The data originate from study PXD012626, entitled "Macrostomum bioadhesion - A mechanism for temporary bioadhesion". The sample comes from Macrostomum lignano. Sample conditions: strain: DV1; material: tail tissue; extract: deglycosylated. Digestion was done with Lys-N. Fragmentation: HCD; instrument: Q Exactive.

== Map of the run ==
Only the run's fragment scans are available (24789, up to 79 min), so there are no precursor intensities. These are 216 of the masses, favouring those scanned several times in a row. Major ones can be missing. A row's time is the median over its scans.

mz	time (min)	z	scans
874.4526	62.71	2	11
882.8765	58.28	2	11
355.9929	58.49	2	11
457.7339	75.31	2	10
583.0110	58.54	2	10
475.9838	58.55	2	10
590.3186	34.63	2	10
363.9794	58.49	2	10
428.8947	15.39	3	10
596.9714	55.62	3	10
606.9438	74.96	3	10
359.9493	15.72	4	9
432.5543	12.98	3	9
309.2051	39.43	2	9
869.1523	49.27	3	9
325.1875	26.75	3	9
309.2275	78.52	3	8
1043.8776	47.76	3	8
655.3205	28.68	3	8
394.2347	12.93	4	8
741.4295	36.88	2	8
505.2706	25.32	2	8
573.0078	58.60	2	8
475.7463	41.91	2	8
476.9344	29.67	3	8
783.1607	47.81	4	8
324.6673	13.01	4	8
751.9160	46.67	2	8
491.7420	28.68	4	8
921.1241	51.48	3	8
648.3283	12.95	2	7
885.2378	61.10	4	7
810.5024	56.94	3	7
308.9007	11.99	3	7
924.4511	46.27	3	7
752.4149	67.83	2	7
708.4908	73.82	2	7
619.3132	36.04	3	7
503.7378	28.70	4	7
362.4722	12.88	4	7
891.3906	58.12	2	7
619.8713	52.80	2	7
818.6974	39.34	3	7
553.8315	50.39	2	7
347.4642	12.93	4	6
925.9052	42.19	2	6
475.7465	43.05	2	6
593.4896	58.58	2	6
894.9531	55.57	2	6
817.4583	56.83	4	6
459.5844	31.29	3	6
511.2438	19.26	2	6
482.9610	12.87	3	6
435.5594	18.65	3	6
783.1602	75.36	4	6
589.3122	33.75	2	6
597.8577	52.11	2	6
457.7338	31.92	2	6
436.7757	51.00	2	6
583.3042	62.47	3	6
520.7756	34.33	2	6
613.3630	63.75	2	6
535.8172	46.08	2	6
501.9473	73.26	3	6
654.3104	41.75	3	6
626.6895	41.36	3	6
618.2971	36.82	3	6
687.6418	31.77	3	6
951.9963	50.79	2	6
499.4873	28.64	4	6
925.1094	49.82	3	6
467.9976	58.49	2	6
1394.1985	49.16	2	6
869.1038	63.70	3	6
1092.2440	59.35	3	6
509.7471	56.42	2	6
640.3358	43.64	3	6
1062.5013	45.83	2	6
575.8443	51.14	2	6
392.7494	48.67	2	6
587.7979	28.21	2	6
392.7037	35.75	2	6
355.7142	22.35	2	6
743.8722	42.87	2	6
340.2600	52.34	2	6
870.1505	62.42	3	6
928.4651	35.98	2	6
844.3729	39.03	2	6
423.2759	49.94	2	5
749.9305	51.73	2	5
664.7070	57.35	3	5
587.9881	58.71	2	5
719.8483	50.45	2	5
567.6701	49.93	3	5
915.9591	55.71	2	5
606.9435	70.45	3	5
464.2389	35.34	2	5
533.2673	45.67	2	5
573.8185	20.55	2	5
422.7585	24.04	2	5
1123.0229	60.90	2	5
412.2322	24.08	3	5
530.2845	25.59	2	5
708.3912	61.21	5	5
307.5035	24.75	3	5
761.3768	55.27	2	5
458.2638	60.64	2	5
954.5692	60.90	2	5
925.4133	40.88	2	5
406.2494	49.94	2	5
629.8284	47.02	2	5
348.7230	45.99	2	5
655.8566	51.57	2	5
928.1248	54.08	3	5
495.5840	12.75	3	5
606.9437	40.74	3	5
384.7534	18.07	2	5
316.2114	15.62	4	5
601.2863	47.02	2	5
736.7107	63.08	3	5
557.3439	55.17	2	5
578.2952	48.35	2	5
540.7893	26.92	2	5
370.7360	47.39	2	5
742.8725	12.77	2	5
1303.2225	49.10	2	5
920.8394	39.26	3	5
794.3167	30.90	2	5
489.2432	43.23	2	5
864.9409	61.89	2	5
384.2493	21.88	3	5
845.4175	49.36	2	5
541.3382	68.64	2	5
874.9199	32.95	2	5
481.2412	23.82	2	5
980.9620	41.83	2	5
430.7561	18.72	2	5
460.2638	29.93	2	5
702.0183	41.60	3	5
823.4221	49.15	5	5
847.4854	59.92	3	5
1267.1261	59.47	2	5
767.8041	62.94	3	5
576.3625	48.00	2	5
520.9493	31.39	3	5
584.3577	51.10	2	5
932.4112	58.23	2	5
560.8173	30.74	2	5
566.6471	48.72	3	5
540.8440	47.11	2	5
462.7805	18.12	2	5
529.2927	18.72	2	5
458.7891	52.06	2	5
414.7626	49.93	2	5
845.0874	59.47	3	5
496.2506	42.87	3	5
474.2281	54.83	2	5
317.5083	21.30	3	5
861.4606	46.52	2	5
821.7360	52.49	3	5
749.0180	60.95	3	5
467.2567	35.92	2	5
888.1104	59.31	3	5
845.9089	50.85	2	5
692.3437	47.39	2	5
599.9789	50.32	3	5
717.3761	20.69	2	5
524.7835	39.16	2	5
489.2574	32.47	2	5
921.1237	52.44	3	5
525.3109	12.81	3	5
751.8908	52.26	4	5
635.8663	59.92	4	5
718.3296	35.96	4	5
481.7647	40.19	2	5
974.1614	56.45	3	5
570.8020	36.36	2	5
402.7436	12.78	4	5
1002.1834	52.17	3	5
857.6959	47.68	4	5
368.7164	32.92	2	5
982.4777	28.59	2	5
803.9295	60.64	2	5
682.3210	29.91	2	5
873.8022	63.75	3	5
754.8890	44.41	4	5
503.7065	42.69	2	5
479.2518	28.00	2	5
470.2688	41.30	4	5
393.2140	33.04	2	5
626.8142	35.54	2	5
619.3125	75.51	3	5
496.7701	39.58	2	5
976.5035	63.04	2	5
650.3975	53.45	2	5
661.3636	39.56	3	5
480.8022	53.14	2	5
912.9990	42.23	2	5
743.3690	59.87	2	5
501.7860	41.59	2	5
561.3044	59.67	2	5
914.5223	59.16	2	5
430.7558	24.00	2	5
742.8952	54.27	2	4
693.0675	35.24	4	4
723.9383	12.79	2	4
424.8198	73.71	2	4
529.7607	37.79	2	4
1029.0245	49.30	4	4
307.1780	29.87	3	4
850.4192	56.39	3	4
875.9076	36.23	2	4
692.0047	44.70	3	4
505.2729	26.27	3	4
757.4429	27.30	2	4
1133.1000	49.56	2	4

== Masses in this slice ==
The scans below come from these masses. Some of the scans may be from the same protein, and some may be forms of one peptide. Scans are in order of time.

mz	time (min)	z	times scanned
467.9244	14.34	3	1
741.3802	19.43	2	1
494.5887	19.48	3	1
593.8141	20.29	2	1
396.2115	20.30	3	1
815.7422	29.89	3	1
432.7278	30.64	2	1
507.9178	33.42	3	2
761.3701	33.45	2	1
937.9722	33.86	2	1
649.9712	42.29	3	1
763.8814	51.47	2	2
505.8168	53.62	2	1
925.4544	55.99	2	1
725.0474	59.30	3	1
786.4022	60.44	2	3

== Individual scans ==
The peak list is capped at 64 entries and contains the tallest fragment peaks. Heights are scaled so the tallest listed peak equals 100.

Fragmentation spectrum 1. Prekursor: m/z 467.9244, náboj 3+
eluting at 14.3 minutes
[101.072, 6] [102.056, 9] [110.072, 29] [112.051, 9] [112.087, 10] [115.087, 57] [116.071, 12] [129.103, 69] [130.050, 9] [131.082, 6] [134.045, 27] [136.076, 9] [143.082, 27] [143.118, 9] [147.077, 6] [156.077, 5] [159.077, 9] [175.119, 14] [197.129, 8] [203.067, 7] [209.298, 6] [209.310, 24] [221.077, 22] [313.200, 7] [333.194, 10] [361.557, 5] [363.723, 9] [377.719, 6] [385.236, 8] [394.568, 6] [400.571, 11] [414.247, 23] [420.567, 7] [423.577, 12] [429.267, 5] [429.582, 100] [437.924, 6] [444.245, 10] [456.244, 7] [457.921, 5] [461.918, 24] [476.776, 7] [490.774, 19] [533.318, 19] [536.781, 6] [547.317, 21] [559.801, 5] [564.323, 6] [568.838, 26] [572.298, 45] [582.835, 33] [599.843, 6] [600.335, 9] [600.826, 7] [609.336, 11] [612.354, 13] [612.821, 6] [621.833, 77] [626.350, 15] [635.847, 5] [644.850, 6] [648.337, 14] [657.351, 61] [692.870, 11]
Interpreted peaks:
134.045	y1 +D
221.077	y2 +S
648.337	y6
420.567	y11 3+
444.245	y12 3+ +A
143.082	b2 +AA
313.200	b6 2+
377.719	b7 2+ +E
203.067	y2-H2O
536.781	y9-NH3 2+
572.298	y10-NH3 2+
621.833	y11-NH3 2+
657.351	y12-NH3 2+
490.774	b9-NH3 2+
547.317	b10-NH3 2+
582.835	b11-NH3 2+
626.350	b12-NH3 2+
115.087	a2
461.918	precursor-H2O 3+
131.082	int. AS-CO
159.077	int. AS
102.056	imm. E
112.087	imm. R-NH3
Suggested sequence: AAVARRESRLASD
Estimated confidence: favoured, 70%

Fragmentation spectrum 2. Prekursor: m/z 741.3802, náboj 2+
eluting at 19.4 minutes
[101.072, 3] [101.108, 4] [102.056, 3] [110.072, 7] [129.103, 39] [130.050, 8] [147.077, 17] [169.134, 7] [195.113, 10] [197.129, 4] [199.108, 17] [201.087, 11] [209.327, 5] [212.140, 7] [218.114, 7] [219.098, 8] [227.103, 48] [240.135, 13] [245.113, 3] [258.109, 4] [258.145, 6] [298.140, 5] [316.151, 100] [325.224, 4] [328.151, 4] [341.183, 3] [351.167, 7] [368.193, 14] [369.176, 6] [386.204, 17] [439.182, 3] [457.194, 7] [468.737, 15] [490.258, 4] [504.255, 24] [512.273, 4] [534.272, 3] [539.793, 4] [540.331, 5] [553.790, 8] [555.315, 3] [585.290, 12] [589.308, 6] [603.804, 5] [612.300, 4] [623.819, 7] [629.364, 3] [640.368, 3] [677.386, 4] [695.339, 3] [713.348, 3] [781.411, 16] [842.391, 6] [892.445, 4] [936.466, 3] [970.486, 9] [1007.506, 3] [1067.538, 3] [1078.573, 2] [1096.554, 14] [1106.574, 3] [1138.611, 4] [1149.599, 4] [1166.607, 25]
Interpreted peaks:
219.098	y2 +EA
316.151	y3 +P
512.273	y5 +PV
640.368	y6 +K
1096.554	y10
258.145	b2 +KE
386.204	b3 +Q
612.300	b5 +PE
713.348	b6 +T
842.391	b7 +E
970.486	b8 +K
1067.538	b9 +P
534.272	b9 2+
1166.607	b10 +V
201.087	y2-H2O
298.140	y3-H2O
603.804	y11-H2O 2+
240.135	b2-H2O
368.193	b3-H2O
369.176	b3-NH3
695.339	b6-H2O
623.819	b11-NH3 2+
101.108	a1
1138.611	a10
169.134	int. PV-CO
197.129	int. PV
199.108	int. PE-CO
227.103	int. PE
258.109	int. EQ
325.224	int. KPV
328.151	int. PET
457.194	int. PETE
585.290	int. PETEK
101.072	imm. Q
102.056	imm. E
Suggested sequence: KEQPETEKPVPEA
Estimated confidence: secure, 99%

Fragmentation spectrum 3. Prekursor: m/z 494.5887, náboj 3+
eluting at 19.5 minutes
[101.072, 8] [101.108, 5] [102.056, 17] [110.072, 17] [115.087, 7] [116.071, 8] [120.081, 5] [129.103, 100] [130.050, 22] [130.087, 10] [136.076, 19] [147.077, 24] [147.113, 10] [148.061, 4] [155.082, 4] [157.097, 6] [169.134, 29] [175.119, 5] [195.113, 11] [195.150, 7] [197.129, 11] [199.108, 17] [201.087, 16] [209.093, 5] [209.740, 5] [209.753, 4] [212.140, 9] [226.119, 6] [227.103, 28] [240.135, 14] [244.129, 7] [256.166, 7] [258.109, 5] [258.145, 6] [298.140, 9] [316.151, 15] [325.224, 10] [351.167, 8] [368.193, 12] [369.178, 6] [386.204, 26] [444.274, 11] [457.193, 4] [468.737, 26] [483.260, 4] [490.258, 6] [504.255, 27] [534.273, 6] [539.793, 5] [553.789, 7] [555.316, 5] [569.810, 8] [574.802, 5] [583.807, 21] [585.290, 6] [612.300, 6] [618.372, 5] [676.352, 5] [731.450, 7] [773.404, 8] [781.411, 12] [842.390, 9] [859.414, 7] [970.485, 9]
The same neutral mass as scan 2, at another charge and at about the same time. Shared peaks include that scan's b2, b3, b5, b7, b8, b9 2+ and y3.
Interpreted peaks:
316.151	y3 +PEA
258.145	b2 +KE
386.204	b3 +Q
483.260	b4 +P
612.300	b5 +E
842.390	b7 +TE
970.485	b8 +K
534.273	b9 2+ +P
583.807	b10 2+ +V
201.087	y2-H2O
298.140	y3-H2O
240.135	b2-H2O
368.193	b3-H2O
369.178	b3-NH3
574.802	b10-H2O 2+
101.108	a1
325.224	int. KPV
457.193	int. PETE
585.290	int. PETEK
101.072	imm. Q
102.056	imm. E
Suggested sequence: KEQPETEKPVPEA
Estimated confidence: secure, 99%

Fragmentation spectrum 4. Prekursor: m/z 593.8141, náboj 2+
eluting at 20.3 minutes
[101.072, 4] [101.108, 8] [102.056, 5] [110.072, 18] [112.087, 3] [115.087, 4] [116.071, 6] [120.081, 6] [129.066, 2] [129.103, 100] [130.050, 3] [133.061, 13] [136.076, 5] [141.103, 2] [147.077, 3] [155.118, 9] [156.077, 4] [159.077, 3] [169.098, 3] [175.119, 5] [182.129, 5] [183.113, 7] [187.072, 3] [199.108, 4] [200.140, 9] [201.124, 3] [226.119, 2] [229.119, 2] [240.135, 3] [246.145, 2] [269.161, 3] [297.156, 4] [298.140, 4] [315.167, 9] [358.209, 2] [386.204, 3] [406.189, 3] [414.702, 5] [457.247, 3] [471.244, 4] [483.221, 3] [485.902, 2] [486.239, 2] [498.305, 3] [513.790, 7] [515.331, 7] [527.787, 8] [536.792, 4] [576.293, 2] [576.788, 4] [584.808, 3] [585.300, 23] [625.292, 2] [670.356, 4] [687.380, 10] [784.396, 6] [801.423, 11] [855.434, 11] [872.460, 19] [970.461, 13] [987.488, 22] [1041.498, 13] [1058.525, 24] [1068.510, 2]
Interpreted peaks:
133.061	y1 +N
246.145	y2 +L
515.331	y4 +RL
687.380	y6 +GD
801.423	y7 +N
872.460	y8 +A
987.488	y9 +D
1058.525	y10 +A
200.140	b2 +KA
315.167	b3 +D
386.204	b4 +A
414.702	b8 2+
471.244	b9 2+ +L
527.787	b10 2+ +L
229.119	y2-NH3
498.305	y4-NH3
670.356	y6-NH3
784.396	y7-NH3
855.434	y8-NH3
970.461	y9-NH3
1041.498	y10-NH3
182.129	b2-H2O
183.113	b2-NH3
297.156	b3-H2O
298.140	b3-NH3
483.221	b5-NH3
406.189	b8-NH3 2+
101.108	a1
358.209	a4
584.808	precursor-H2O 2+
585.300	precursor-NH3 2+
159.077	int. AD-CO
187.072	int. AD
112.087	imm. R-NH3
Suggested sequence: KADANGDRLLN
Estimated confidence: secure, 99%

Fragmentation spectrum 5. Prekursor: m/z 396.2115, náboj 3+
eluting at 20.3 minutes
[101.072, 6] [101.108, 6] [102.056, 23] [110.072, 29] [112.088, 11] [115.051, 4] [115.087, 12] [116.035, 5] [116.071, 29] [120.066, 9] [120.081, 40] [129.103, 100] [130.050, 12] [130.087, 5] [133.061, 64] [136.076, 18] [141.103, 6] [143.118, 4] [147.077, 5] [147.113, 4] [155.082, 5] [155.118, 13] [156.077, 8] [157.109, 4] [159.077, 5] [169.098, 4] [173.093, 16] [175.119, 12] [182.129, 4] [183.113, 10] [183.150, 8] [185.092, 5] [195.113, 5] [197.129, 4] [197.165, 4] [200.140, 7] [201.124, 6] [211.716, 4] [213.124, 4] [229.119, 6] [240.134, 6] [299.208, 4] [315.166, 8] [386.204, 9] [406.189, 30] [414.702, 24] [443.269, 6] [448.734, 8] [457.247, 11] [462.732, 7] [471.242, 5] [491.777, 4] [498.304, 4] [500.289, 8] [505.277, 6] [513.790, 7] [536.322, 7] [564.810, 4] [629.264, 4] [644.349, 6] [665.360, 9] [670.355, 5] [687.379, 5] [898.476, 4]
The same neutral mass as scan 4, in a different charge state and at about the same time. The peaks in common include that scan's b2, b3, b4, b8 2+, b9 2+, y1 and y6.
Interpreted peaks:
133.061	y1 +N
687.379	y6
200.140	b2 +KA
315.166	b3 +D
386.204	b4 +A
414.702	b8 2+
471.242	b9 2+ +L
115.051	y1-H2O
116.035	y1-NH3
229.119	y2-NH3
498.304	y4-NH3
670.355	y6-NH3
182.129	b2-H2O
183.113	b2-NH3
185.092	b4-NH3 2+
406.189	b8-NH3 2+
462.732	b9-NH3 2+
101.108	a1
112.088	imm. R-NH3
Suggested sequence: KADANGDRLLN
Estimated confidence: secure, 99%

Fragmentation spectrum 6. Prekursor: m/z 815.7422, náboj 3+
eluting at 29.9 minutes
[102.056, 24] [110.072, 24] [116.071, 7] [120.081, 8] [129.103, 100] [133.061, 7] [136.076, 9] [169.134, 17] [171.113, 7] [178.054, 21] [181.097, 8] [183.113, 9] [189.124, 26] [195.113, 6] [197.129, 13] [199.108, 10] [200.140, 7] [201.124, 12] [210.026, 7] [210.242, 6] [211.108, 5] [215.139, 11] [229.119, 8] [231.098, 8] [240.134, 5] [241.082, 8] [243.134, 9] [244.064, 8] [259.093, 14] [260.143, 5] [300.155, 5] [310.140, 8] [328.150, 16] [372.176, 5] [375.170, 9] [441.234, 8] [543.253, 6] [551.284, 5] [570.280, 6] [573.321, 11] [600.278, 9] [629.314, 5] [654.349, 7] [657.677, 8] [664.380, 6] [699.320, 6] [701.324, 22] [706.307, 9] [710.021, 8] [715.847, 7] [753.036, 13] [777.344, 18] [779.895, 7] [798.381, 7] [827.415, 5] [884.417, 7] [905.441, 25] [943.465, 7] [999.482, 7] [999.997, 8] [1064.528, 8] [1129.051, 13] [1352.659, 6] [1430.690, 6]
Interpreted peaks:
189.124	y2 +VA
260.143	b2 +KM
375.170	b3 +D
706.307	b6 +TTE
777.344	b7 +A
905.441	b8 +K
551.284	b10 2+ +PV
1430.690	b13 +AEE
715.847	b13 2+
779.895	b14 2+ +K
943.465	b17 2+ +PTE
1064.528	b19 2+ +IE
1129.051	b20 2+ +E
171.113	y2-H2O
300.155	y3-H2O
310.140	int. PTE-H2O
328.150	int. PTE
372.176	int. EIE
441.234	int. PTEI
570.280	int. PTEIE
654.349	int. PVAEEK
699.320	int. PTEIEE
102.056	imm. E
Suggested sequence: KMDTTEAKPVAEEKPTEIEEVA
Estimated confidence: secure, 99%

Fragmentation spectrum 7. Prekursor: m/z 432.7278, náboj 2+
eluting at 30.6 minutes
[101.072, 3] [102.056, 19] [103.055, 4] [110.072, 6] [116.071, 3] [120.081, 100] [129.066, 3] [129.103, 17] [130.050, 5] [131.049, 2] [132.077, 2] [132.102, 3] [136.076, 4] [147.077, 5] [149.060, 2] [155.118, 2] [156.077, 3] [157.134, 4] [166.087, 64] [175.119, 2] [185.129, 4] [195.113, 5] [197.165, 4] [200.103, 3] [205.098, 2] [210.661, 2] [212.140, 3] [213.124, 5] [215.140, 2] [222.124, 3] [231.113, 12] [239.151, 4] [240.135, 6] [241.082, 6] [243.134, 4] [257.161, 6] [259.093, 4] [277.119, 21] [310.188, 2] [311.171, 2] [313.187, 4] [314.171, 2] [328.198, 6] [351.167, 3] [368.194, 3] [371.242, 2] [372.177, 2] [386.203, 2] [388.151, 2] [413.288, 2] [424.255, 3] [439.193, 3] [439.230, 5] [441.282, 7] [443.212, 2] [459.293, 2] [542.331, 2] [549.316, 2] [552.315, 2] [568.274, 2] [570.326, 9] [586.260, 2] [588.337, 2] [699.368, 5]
Interpreted peaks:
166.087	y1 +F
257.161	b2 +KQ
328.198	b3 +A
441.282	b4 +L
570.326	b5 +E
699.368	b6 +E
277.119	y2-H2O
239.151	b2-H2O
240.135	b2-NH3
310.188	b3-H2O
311.171	b3-NH3
424.255	b4-NH3
212.140	b4-H2O 2+
552.315	b5-H2O
413.288	a4
542.331	a5
157.134	int. AL-CO
185.129	int. AL
200.103	int. QA
215.140	int. LE-CO
241.082	int. EE-H2O
243.134	int. LE
259.093	int. EE
313.187	int. QAL
314.171	int. ALE
372.177	int. LEE
443.212	int. ALEE
101.072	imm. Q
102.056	imm. E
120.081	imm. F
Suggested sequence: KQALEEF
Estimated confidence: secure, 99%

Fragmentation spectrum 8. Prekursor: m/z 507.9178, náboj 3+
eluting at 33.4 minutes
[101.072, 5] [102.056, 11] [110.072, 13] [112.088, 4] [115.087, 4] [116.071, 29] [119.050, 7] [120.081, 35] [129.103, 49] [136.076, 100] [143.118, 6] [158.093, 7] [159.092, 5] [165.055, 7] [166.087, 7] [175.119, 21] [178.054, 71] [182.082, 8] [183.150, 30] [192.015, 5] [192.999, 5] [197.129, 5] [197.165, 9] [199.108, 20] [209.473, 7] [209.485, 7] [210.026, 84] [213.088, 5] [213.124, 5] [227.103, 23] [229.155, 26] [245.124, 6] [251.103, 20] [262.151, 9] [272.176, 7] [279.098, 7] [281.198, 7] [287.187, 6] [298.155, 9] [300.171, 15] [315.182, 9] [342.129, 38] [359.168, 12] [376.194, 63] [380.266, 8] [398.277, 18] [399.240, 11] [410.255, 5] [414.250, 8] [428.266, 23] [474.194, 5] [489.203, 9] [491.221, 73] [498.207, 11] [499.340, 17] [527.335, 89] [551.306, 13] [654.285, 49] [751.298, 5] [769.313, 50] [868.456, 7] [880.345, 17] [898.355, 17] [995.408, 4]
Interpreted peaks:
175.119	y1 +R
262.151	y2 +S
376.194	y3 +N
491.221	y4 +D
654.285	y5 +Y
769.313	y6 +D
898.355	y7 +E
995.408	y8 +P
498.207	y8 2+
315.182	b2 +KW
158.093	b2 2+
428.266	b3 +I
527.335	b4 +V
868.456	b7 +PED
245.124	y2-NH3
359.168	y3-NH3
474.194	y4-NH3
751.298	y6-H2O
880.345	y7-H2O
489.203	y8-H2O 2+
298.155	b2-NH3
410.255	b3-H2O
287.187	a2
499.340	a4
197.129	int. VP
199.108	int. PE-CO
227.103	int. PE
251.103	int. DY-CO
272.176	int. WI-CO
279.098	int. DY
300.171	int. WI
342.129	int. PED
399.240	int. WIV
102.056	imm. E
112.088	imm. R-NH3
136.076	imm. Y
159.092	imm. W
Suggested sequence: KWIVPEDYDNSR
Estimated confidence: secure, 99%

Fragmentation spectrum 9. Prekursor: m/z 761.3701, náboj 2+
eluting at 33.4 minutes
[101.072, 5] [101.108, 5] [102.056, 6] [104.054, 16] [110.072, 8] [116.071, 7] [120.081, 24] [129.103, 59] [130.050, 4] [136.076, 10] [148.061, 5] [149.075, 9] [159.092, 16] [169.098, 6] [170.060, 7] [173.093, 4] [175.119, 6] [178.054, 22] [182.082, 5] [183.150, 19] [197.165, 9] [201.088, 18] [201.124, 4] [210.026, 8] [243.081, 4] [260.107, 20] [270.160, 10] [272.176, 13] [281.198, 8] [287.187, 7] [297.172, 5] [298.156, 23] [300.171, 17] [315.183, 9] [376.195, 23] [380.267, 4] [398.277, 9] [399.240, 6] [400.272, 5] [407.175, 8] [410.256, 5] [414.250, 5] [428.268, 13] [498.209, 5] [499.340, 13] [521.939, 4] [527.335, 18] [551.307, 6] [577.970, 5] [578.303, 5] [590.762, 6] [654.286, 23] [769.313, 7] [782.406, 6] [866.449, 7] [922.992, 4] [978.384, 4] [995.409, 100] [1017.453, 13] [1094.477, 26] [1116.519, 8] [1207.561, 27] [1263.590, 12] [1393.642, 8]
The same neutral mass as scan 8, in a different charge state and at about the same time. Shared peaks include scan 8's b3, b4, y1, y3, y5, y6, y8 and y8 2+.
Interpreted peaks:
175.119	y1 +R
376.195	y3 +NS
654.286	y5 +YD
769.313	y6 +D
995.409	y8 +PE
498.209	y8 2+
1094.477	y9 +V
1207.561	y10 +I
1393.642	y11 +W
315.183	b2 +KW
428.268	b3 +I
527.335	b4 +V
978.384	y8-NH3
297.172	b2-H2O
298.156	b2-NH3
410.256	b3-H2O
101.108	a1
287.187	a2
400.272	a3
499.340	a4
272.176	int. WI-CO
300.171	int. WI
399.240	int. WIV
102.056	imm. E
136.076	imm. Y
159.092	imm. W
Suggested sequence: KWIVPEDYDNSR
Estimated confidence: secure, 99%

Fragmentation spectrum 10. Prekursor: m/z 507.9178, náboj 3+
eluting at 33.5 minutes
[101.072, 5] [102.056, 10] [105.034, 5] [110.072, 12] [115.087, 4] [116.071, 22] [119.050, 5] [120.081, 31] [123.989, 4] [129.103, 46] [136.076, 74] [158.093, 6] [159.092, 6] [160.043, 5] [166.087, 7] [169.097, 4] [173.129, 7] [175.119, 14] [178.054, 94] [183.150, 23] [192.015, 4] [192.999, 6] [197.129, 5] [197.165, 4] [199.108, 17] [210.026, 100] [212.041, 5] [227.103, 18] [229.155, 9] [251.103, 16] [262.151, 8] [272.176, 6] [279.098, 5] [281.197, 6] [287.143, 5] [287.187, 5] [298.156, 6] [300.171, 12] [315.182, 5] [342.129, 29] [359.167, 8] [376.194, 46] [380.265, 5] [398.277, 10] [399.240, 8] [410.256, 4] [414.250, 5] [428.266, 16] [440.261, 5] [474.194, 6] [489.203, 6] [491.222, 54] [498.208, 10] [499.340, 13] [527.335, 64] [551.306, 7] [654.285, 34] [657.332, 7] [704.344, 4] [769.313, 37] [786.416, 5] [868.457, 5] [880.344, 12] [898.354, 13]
Same precursor as scan 8 and at about the same time. Recurring here: scan 8's y1, y2, y3, y4, y5, y6, y7 and y8 2+.
Interpreted peaks:
175.119	y1 +R
262.151	y2 +S
376.194	y3 +N
491.222	y4 +D
654.285	y5 +Y
769.313	y6 +D
898.354	y7 +E
498.208	y8 2+ +P
315.182	b2 +KW
158.093	b2 2+
428.266	b3 +I
527.335	b4 +V
868.457	b7 +PED
359.167	y3-NH3
474.194	y4-NH3
880.344	y7-H2O
489.203	y8-H2O 2+
298.156	b2-NH3
410.256	b3-H2O
287.187	a2
499.340	a4
197.129	int. VP
199.108	int. PE-CO
227.103	int. PE
251.103	int. DY-CO
272.176	int. WI-CO
279.098	int. DY
300.171	int. WI
342.129	int. PED
399.240	int. WIV
102.056	imm. E
136.076	imm. Y
159.092	imm. W
Suggested sequence: KWIVPEDYDNSR
Estimated confidence: secure, 99%

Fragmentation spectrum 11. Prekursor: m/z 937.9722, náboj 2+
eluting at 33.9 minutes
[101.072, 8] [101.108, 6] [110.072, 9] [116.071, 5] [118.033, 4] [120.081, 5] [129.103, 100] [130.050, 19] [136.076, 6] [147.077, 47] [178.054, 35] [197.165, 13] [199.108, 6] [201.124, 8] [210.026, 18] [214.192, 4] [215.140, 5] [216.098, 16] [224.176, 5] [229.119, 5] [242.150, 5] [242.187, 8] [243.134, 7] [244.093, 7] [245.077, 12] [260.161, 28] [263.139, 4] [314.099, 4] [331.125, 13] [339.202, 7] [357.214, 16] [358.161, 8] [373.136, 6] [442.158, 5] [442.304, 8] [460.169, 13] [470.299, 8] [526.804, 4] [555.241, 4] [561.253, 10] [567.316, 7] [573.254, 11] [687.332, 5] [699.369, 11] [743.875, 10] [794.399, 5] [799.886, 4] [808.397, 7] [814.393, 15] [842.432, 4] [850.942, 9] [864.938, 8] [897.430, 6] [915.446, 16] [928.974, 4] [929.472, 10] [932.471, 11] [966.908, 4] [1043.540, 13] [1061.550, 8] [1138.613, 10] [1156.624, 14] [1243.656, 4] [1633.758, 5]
Interpreted peaks:
147.077	y1 +Q
260.161	y2 +L
1061.550	y9
1633.758	y14
242.187	b2 +KI
357.214	b3 +D
470.299	b4 +L
699.369	b6 +NN[+0.9840]
814.393	b7 +D
915.446	b8 +T
1043.540	b9 +K
1156.624	b10 +I
1243.656	b11 +S
743.875	b13 2+ +QD
808.397	b14 2+ +E
864.938	b15 2+ +L
130.050	y1-NH3
242.150	y2-H2O
243.134	y2-NH3
224.176	b2-H2O
339.202	b3-H2O
567.316	b5-NH3
897.430	b8-H2O
1138.613	b10-H2O
799.886	b14-NH3 2+
101.108	a1
214.192	a2
442.304	a4
928.974	precursor-H2O 2+
201.124	int. IS
216.098	int. SQ
229.119	int. ID
244.093	int. QD
245.077	int. DE
331.125	int. SQD
358.161	int. DEL
373.136	int. QDE
460.169	int. SQDE
101.072	imm. Q
929.472	precursor-H2O 2+ M+1
Suggested sequence: KIDLNN[+0.9840]DTKISQDELQ
Estimated confidence: favoured, 65%
Not ruled out: KIDLN[+0.9840]NDTKISQDELQ (outside chance, 35%)
The fragments leave the site open.

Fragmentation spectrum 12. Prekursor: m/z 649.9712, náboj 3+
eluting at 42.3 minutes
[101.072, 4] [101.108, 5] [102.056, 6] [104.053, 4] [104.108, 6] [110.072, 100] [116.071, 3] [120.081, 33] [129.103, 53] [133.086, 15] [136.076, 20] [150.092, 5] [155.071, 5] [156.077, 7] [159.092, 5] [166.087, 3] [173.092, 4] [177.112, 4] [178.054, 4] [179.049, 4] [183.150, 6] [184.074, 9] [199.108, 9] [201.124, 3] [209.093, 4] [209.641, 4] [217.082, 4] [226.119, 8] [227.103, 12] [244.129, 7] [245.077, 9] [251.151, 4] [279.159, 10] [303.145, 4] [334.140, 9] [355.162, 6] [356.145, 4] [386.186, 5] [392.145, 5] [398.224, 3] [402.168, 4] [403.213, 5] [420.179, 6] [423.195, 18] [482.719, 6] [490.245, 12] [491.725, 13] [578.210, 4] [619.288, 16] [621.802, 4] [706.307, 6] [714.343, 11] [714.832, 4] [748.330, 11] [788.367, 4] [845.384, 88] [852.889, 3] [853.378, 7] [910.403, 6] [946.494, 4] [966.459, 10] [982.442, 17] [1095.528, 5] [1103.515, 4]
Interpreted peaks:
403.213	y3 +PRM
490.245	y4 +S
619.288	y5 +E
748.330	y6 +E
845.384	y7 +P
423.195	y7 2+
982.442	y8 +H
491.725	y8 2+
1095.528	y9 +L
621.802	y10 2+ +F
714.832	y12 2+ +AD
788.367	y13 2+ +F
852.889	y14 2+ +E
910.403	y15 2+ +D
244.129	b2 +KD
706.307	b6
853.378	b7 +F
966.459	b8 +L
1103.515	b9 +H
386.186	y3-NH3
482.719	y8-H2O 2+
226.119	b2-H2O
227.103	b2-NH3
355.162	b3-H2O
356.145	b3-NH3
101.108	a1
217.082	int. ES
245.077	int. DE
251.151	int. LH
334.140	int. FAD
392.145	int. DEF
102.056	imm. E
104.053	imm. M
110.072	imm. H
120.081	imm. F
Suggested sequence: KDEFADFLHPEESPRM
Estimated confidence: secure, 99%

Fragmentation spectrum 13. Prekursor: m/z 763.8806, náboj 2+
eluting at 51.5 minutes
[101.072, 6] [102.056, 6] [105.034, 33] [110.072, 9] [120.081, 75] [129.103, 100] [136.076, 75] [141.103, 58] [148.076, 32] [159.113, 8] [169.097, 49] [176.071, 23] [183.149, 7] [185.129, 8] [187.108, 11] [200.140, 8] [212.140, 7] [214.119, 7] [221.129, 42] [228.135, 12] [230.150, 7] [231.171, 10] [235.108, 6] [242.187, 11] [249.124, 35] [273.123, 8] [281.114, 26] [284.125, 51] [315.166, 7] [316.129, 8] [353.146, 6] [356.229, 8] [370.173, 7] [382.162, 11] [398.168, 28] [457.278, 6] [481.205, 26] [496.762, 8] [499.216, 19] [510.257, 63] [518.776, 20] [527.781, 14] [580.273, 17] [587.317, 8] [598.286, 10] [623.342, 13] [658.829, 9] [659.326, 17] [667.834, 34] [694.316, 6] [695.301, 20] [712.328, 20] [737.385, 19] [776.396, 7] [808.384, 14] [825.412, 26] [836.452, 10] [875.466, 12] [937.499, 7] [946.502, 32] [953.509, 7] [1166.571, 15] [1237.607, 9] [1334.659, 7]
Interpreted peaks: no ion series assigned
Suggested sequence: none found

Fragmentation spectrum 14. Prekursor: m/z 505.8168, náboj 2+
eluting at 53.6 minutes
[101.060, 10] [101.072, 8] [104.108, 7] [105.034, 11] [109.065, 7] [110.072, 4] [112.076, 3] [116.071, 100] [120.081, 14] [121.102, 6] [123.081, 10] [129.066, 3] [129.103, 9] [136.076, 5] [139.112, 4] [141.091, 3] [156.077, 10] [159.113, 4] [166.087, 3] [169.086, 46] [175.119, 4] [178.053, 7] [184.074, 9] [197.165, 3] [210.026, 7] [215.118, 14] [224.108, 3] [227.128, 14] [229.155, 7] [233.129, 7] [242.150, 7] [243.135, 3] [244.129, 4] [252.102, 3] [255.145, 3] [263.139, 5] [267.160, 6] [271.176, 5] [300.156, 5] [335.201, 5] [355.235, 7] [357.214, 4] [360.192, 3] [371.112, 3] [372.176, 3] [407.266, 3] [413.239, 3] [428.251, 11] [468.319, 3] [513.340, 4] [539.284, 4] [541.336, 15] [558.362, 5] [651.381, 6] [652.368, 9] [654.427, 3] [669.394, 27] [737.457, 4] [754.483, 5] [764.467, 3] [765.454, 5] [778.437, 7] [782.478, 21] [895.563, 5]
Interpreted peaks:
116.071	y1 +P
229.155	y2 +L
244.129	b2 +KD
428.251	b4 +AL
541.336	b5 +L
669.394	b6 +Q
335.201	b6 2+
782.478	b7 +L
895.563	b8 +L
651.381	b6-H2O
652.368	b6-NH3
764.467	b7-H2O
765.454	b7-NH3
513.340	a5
754.483	a7
242.150	int. LQ
300.156	int. DAL
355.235	int. LLQ
413.239	int. DALL
468.319	int. LLQL
101.072	imm. Q
Suggested sequence: KDALLQLLP
Estimated confidence: probable, 95%

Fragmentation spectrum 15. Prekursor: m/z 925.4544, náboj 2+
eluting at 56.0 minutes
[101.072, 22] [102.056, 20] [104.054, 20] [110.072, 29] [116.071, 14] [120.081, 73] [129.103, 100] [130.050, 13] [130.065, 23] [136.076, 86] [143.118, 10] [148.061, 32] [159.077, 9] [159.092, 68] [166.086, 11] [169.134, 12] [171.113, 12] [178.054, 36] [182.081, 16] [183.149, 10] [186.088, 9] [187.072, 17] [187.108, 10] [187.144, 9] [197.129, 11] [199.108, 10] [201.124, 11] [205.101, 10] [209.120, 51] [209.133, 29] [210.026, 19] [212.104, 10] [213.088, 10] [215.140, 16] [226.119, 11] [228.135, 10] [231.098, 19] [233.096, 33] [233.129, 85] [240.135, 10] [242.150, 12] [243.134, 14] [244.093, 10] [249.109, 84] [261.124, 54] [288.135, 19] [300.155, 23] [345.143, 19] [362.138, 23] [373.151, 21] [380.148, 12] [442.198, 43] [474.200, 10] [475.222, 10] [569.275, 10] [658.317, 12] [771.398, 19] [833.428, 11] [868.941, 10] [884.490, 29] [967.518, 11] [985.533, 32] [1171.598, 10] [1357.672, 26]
Interpreted peaks:
148.061	y1 +E
249.109	y2 +T
380.148	y3 +M
658.317	b6
771.398	b7 +L
884.490	b8 +L
985.533	b9 +T
1357.672	b12 +WGE
130.050	y1-H2O
231.098	y2-H2O
362.138	y3-H2O
475.222	y4-H2O
967.518	b9-H2O
300.155	int. GEL
373.151	int. WGE
474.200	int. TWGE
101.072	imm. Q
102.056	imm. E
104.054	imm. M
159.092	imm. W
Suggested sequence: KTADNQLLTWGELMTE
Estimated confidence: secure, 99%

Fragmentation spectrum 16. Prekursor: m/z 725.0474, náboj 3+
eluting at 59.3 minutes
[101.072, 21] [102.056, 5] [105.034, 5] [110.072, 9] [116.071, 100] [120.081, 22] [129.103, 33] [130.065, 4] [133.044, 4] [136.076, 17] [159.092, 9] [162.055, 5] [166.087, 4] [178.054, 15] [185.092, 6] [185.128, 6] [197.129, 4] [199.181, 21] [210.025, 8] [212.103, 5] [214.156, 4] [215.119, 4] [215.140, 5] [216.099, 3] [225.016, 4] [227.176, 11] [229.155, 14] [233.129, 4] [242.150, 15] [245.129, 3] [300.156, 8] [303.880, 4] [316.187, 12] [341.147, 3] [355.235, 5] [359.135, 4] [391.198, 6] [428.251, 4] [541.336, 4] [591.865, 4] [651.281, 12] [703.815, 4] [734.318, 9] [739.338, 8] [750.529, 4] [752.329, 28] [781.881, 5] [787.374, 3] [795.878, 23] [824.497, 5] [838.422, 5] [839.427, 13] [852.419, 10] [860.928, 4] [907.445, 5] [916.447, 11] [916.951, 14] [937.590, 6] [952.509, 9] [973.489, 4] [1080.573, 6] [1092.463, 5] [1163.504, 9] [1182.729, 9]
Against scan 14, this peptide measures about 1162.50 Da heavier. Shared peaks include scan 14's y1 and y2. Moved by the same mass, divided by the ion's charge: that scan's b6 2+ to 916.447 (b16 2+ here).
Interpreted peaks:
116.071	y1 +P
229.155	y2 +L
541.336	y10 2+
391.198	b3 +KFD
651.281	b5 +EM
752.329	b6 +T
1092.463	b9 +PNE
1163.504	b10 +A
703.815	b12 2+ +KD
739.338	b13 2+ +A
795.878	b14 2+ +L
852.419	b15 2+ +L
916.447	b16 2+ +Q
734.318	b6-H2O
907.445	b16-H2O 2+
185.128	int. AL
199.181	int. LL-CO
212.103	int. PN
214.156	int. LQ-CO
227.176	int. LL
242.150	int. LQ
300.156	int. DAL
341.147	int. PNE
355.235	int. LLQ
428.251	int. KDAL
101.072	imm. Q
102.056	imm. E
120.081	imm. F
916.951	b16 2+ M+1
Suggested sequence: KFDEMTPNEAKDALLQLLP
Estimated confidence: secure, 99%

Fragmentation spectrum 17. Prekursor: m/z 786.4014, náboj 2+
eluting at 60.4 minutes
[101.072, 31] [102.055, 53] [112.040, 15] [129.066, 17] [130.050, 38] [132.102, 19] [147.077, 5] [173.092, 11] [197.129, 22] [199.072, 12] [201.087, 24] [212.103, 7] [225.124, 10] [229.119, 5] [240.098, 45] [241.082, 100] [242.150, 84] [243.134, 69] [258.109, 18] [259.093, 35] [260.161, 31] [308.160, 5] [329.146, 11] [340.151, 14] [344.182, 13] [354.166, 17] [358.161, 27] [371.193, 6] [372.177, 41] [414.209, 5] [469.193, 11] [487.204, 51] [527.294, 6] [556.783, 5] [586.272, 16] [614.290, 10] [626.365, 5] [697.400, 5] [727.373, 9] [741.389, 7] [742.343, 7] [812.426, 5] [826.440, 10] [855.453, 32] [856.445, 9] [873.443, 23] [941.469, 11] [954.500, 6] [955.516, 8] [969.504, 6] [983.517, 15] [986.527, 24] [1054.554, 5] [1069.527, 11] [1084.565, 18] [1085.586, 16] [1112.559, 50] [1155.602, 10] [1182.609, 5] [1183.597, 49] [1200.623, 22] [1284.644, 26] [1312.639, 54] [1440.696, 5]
Interpreted peaks:
132.102	y1 +L
260.161	y2 +Q
873.443	y7
986.527	y8 +L
1085.586	y9 +V
1200.623	y10 +D
130.050	b1 +[+42.0106]-S
259.093	b2 +E
372.177	b3 +L
487.204	b4 +D
586.272	b5 +V
855.453	b7 +LR
983.517	b8 +Q
1112.559	b9 +E
556.783	b9 2+
1183.597	b10 +A
1312.639	b11 +E
1440.696	b12 +Q
242.150	y2-H2O
243.134	y2-NH3
371.193	y3-H2O
969.504	y8-NH3
1182.609	y10-H2O
241.082	b2-H2O
354.166	b3-H2O
469.193	b4-H2O
102.055	a1
344.182	a3
955.516	a8
1084.565	a9
1155.602	a10
1284.644	a11
173.092	int. EA-CO
201.087	int. EA
229.119	int. LD
240.098	int. QE-H2O
258.109	int. QE
329.146	int. QEA
340.151	int. ELD-H2O
358.161	int. ELD
414.209	int. RQE
527.294	int. LRQE
101.072	imm. Q
Suggested sequence: [+42.0106]-SELDVLRQEAEQL
Estimated confidence: secure, 99%

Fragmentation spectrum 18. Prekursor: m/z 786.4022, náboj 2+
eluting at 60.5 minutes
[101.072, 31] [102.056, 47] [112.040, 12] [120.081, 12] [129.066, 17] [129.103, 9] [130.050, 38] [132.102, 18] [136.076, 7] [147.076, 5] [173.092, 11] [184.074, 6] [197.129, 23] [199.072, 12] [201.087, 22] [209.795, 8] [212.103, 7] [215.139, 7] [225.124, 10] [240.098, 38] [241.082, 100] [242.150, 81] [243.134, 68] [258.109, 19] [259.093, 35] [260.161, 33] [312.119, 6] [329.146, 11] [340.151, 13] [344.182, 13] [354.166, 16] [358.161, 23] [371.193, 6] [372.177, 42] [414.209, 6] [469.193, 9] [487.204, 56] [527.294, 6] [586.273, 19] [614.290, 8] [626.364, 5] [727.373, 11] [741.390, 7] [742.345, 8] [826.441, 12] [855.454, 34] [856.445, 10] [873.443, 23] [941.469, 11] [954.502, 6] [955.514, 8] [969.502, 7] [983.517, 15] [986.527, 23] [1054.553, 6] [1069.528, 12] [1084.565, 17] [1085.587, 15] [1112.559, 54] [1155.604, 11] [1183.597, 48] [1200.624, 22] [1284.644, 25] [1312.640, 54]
Same precursor as scan 17 and at about the same time. Recurring here: that scan's b10, b11, y1, y2, y7, y8, y9 and y10.
Interpreted peaks:
132.102	y1 +L
260.161	y2 +Q
873.443	y7
986.527	y8 +L
1085.587	y9 +V
1200.624	y10 +D
130.050	b1 +[+42.0106]-S
259.093	b2 +E
372.177	b3 +L
487.204	b4 +D
586.273	b5 +V
855.454	b7 +LR
983.517	b8 +Q
1112.559	b9 +E
1183.597	b10 +A
1312.640	b11 +E
242.150	y2-H2O
243.134	y2-NH3
371.193	y3-H2O
969.502	y8-NH3
241.082	b2-H2O
354.166	b3-H2O
469.193	b4-H2O
102.056	a1
344.182	a3
1084.565	a9
1155.604	a10
1284.644	a11
173.092	int. EA-CO
201.087	int. EA
240.098	int. QE-H2O
258.109	int. QE
329.146	int. QEA
340.151	int. ELD-H2O
358.161	int. ELD
414.209	int. RQE
527.294	int. LRQE
101.072	imm. Q
Suggested sequence: [+42.0106]-SELDVLRQEAEQL
Estimated confidence: secure, 99%

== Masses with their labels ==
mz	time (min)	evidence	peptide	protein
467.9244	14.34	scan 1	AAVARRESRLASD (uncertain)	Reticulocalbin-3 (A0A1I8GET2), if the peptide is right
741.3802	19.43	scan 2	KEQPETEKPVPEA	Uncharacterized protein (A0A267DVS2)
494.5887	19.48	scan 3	KEQPETEKPVPEA	Uncharacterized protein (A0A267DVS2)
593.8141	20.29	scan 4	KADANGDRLLN	Reticulocalbin-3 (A0A1I8GET2)
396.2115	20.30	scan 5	KADANGDRLLN	Reticulocalbin-3 (A0A1I8GET2)
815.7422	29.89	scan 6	KMDTTEAKPVAEEKPTEIEEVA	Uncharacterized protein (A0A267DVS2)
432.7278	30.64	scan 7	KQALEEF	Reticulocalbin-3 (A0A1I8GET2)
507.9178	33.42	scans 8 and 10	KWIVPEDYDNSR	Reticulocalbin-3 (A0A1I8GET2)
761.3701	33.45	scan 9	KWIVPEDYDNSR	Reticulocalbin-3 (A0A1I8GET2)
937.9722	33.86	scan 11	KIDLNN[+0.9840]DTKISQDELQ (site uncertain)	Reticulocalbin-3 (A0A1I8GET2)
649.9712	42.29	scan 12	KDEFADFLHPEESPRM	Reticulocalbin-3 (A0A1I8GET2)
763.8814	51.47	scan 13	unknown	-
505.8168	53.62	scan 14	KDALLQLLP	Reticulocalbin-3 (A0A1I8GET2)
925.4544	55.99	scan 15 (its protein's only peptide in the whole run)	KTADNQLLTWGELMTE	Stromal cell-derived factor 4 (A0A1I8INP0) (rests on one peptide)
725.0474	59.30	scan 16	KFDEMTPNEAKDALLQLLP	Reticulocalbin-3 (A0A1I8GET2)
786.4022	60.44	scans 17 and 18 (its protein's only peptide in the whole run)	[+42.0106]-SELDVLRQEAEQL	Guanine nucleotide-binding protein subunit beta (A0A1I8GCN0) (rests on one peptide)

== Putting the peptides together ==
- Scans 2, 3 and 6: 2 peptides of Uncharacterized protein (BOX15_Mlig010688g1, A0A267DVS2). These scans cover residues 92-126 of its 320 residues.
- Scans 4, 5, 7, 8, 9, 10, 11, 12, 14 and 16: 7 peptides of Reticulocalbin-3 (A0A1I8GET2). These scans cover residues 83-117, 173-179, 192-218 and 291-302 of its 441 residues. Scan 1 may belong here too.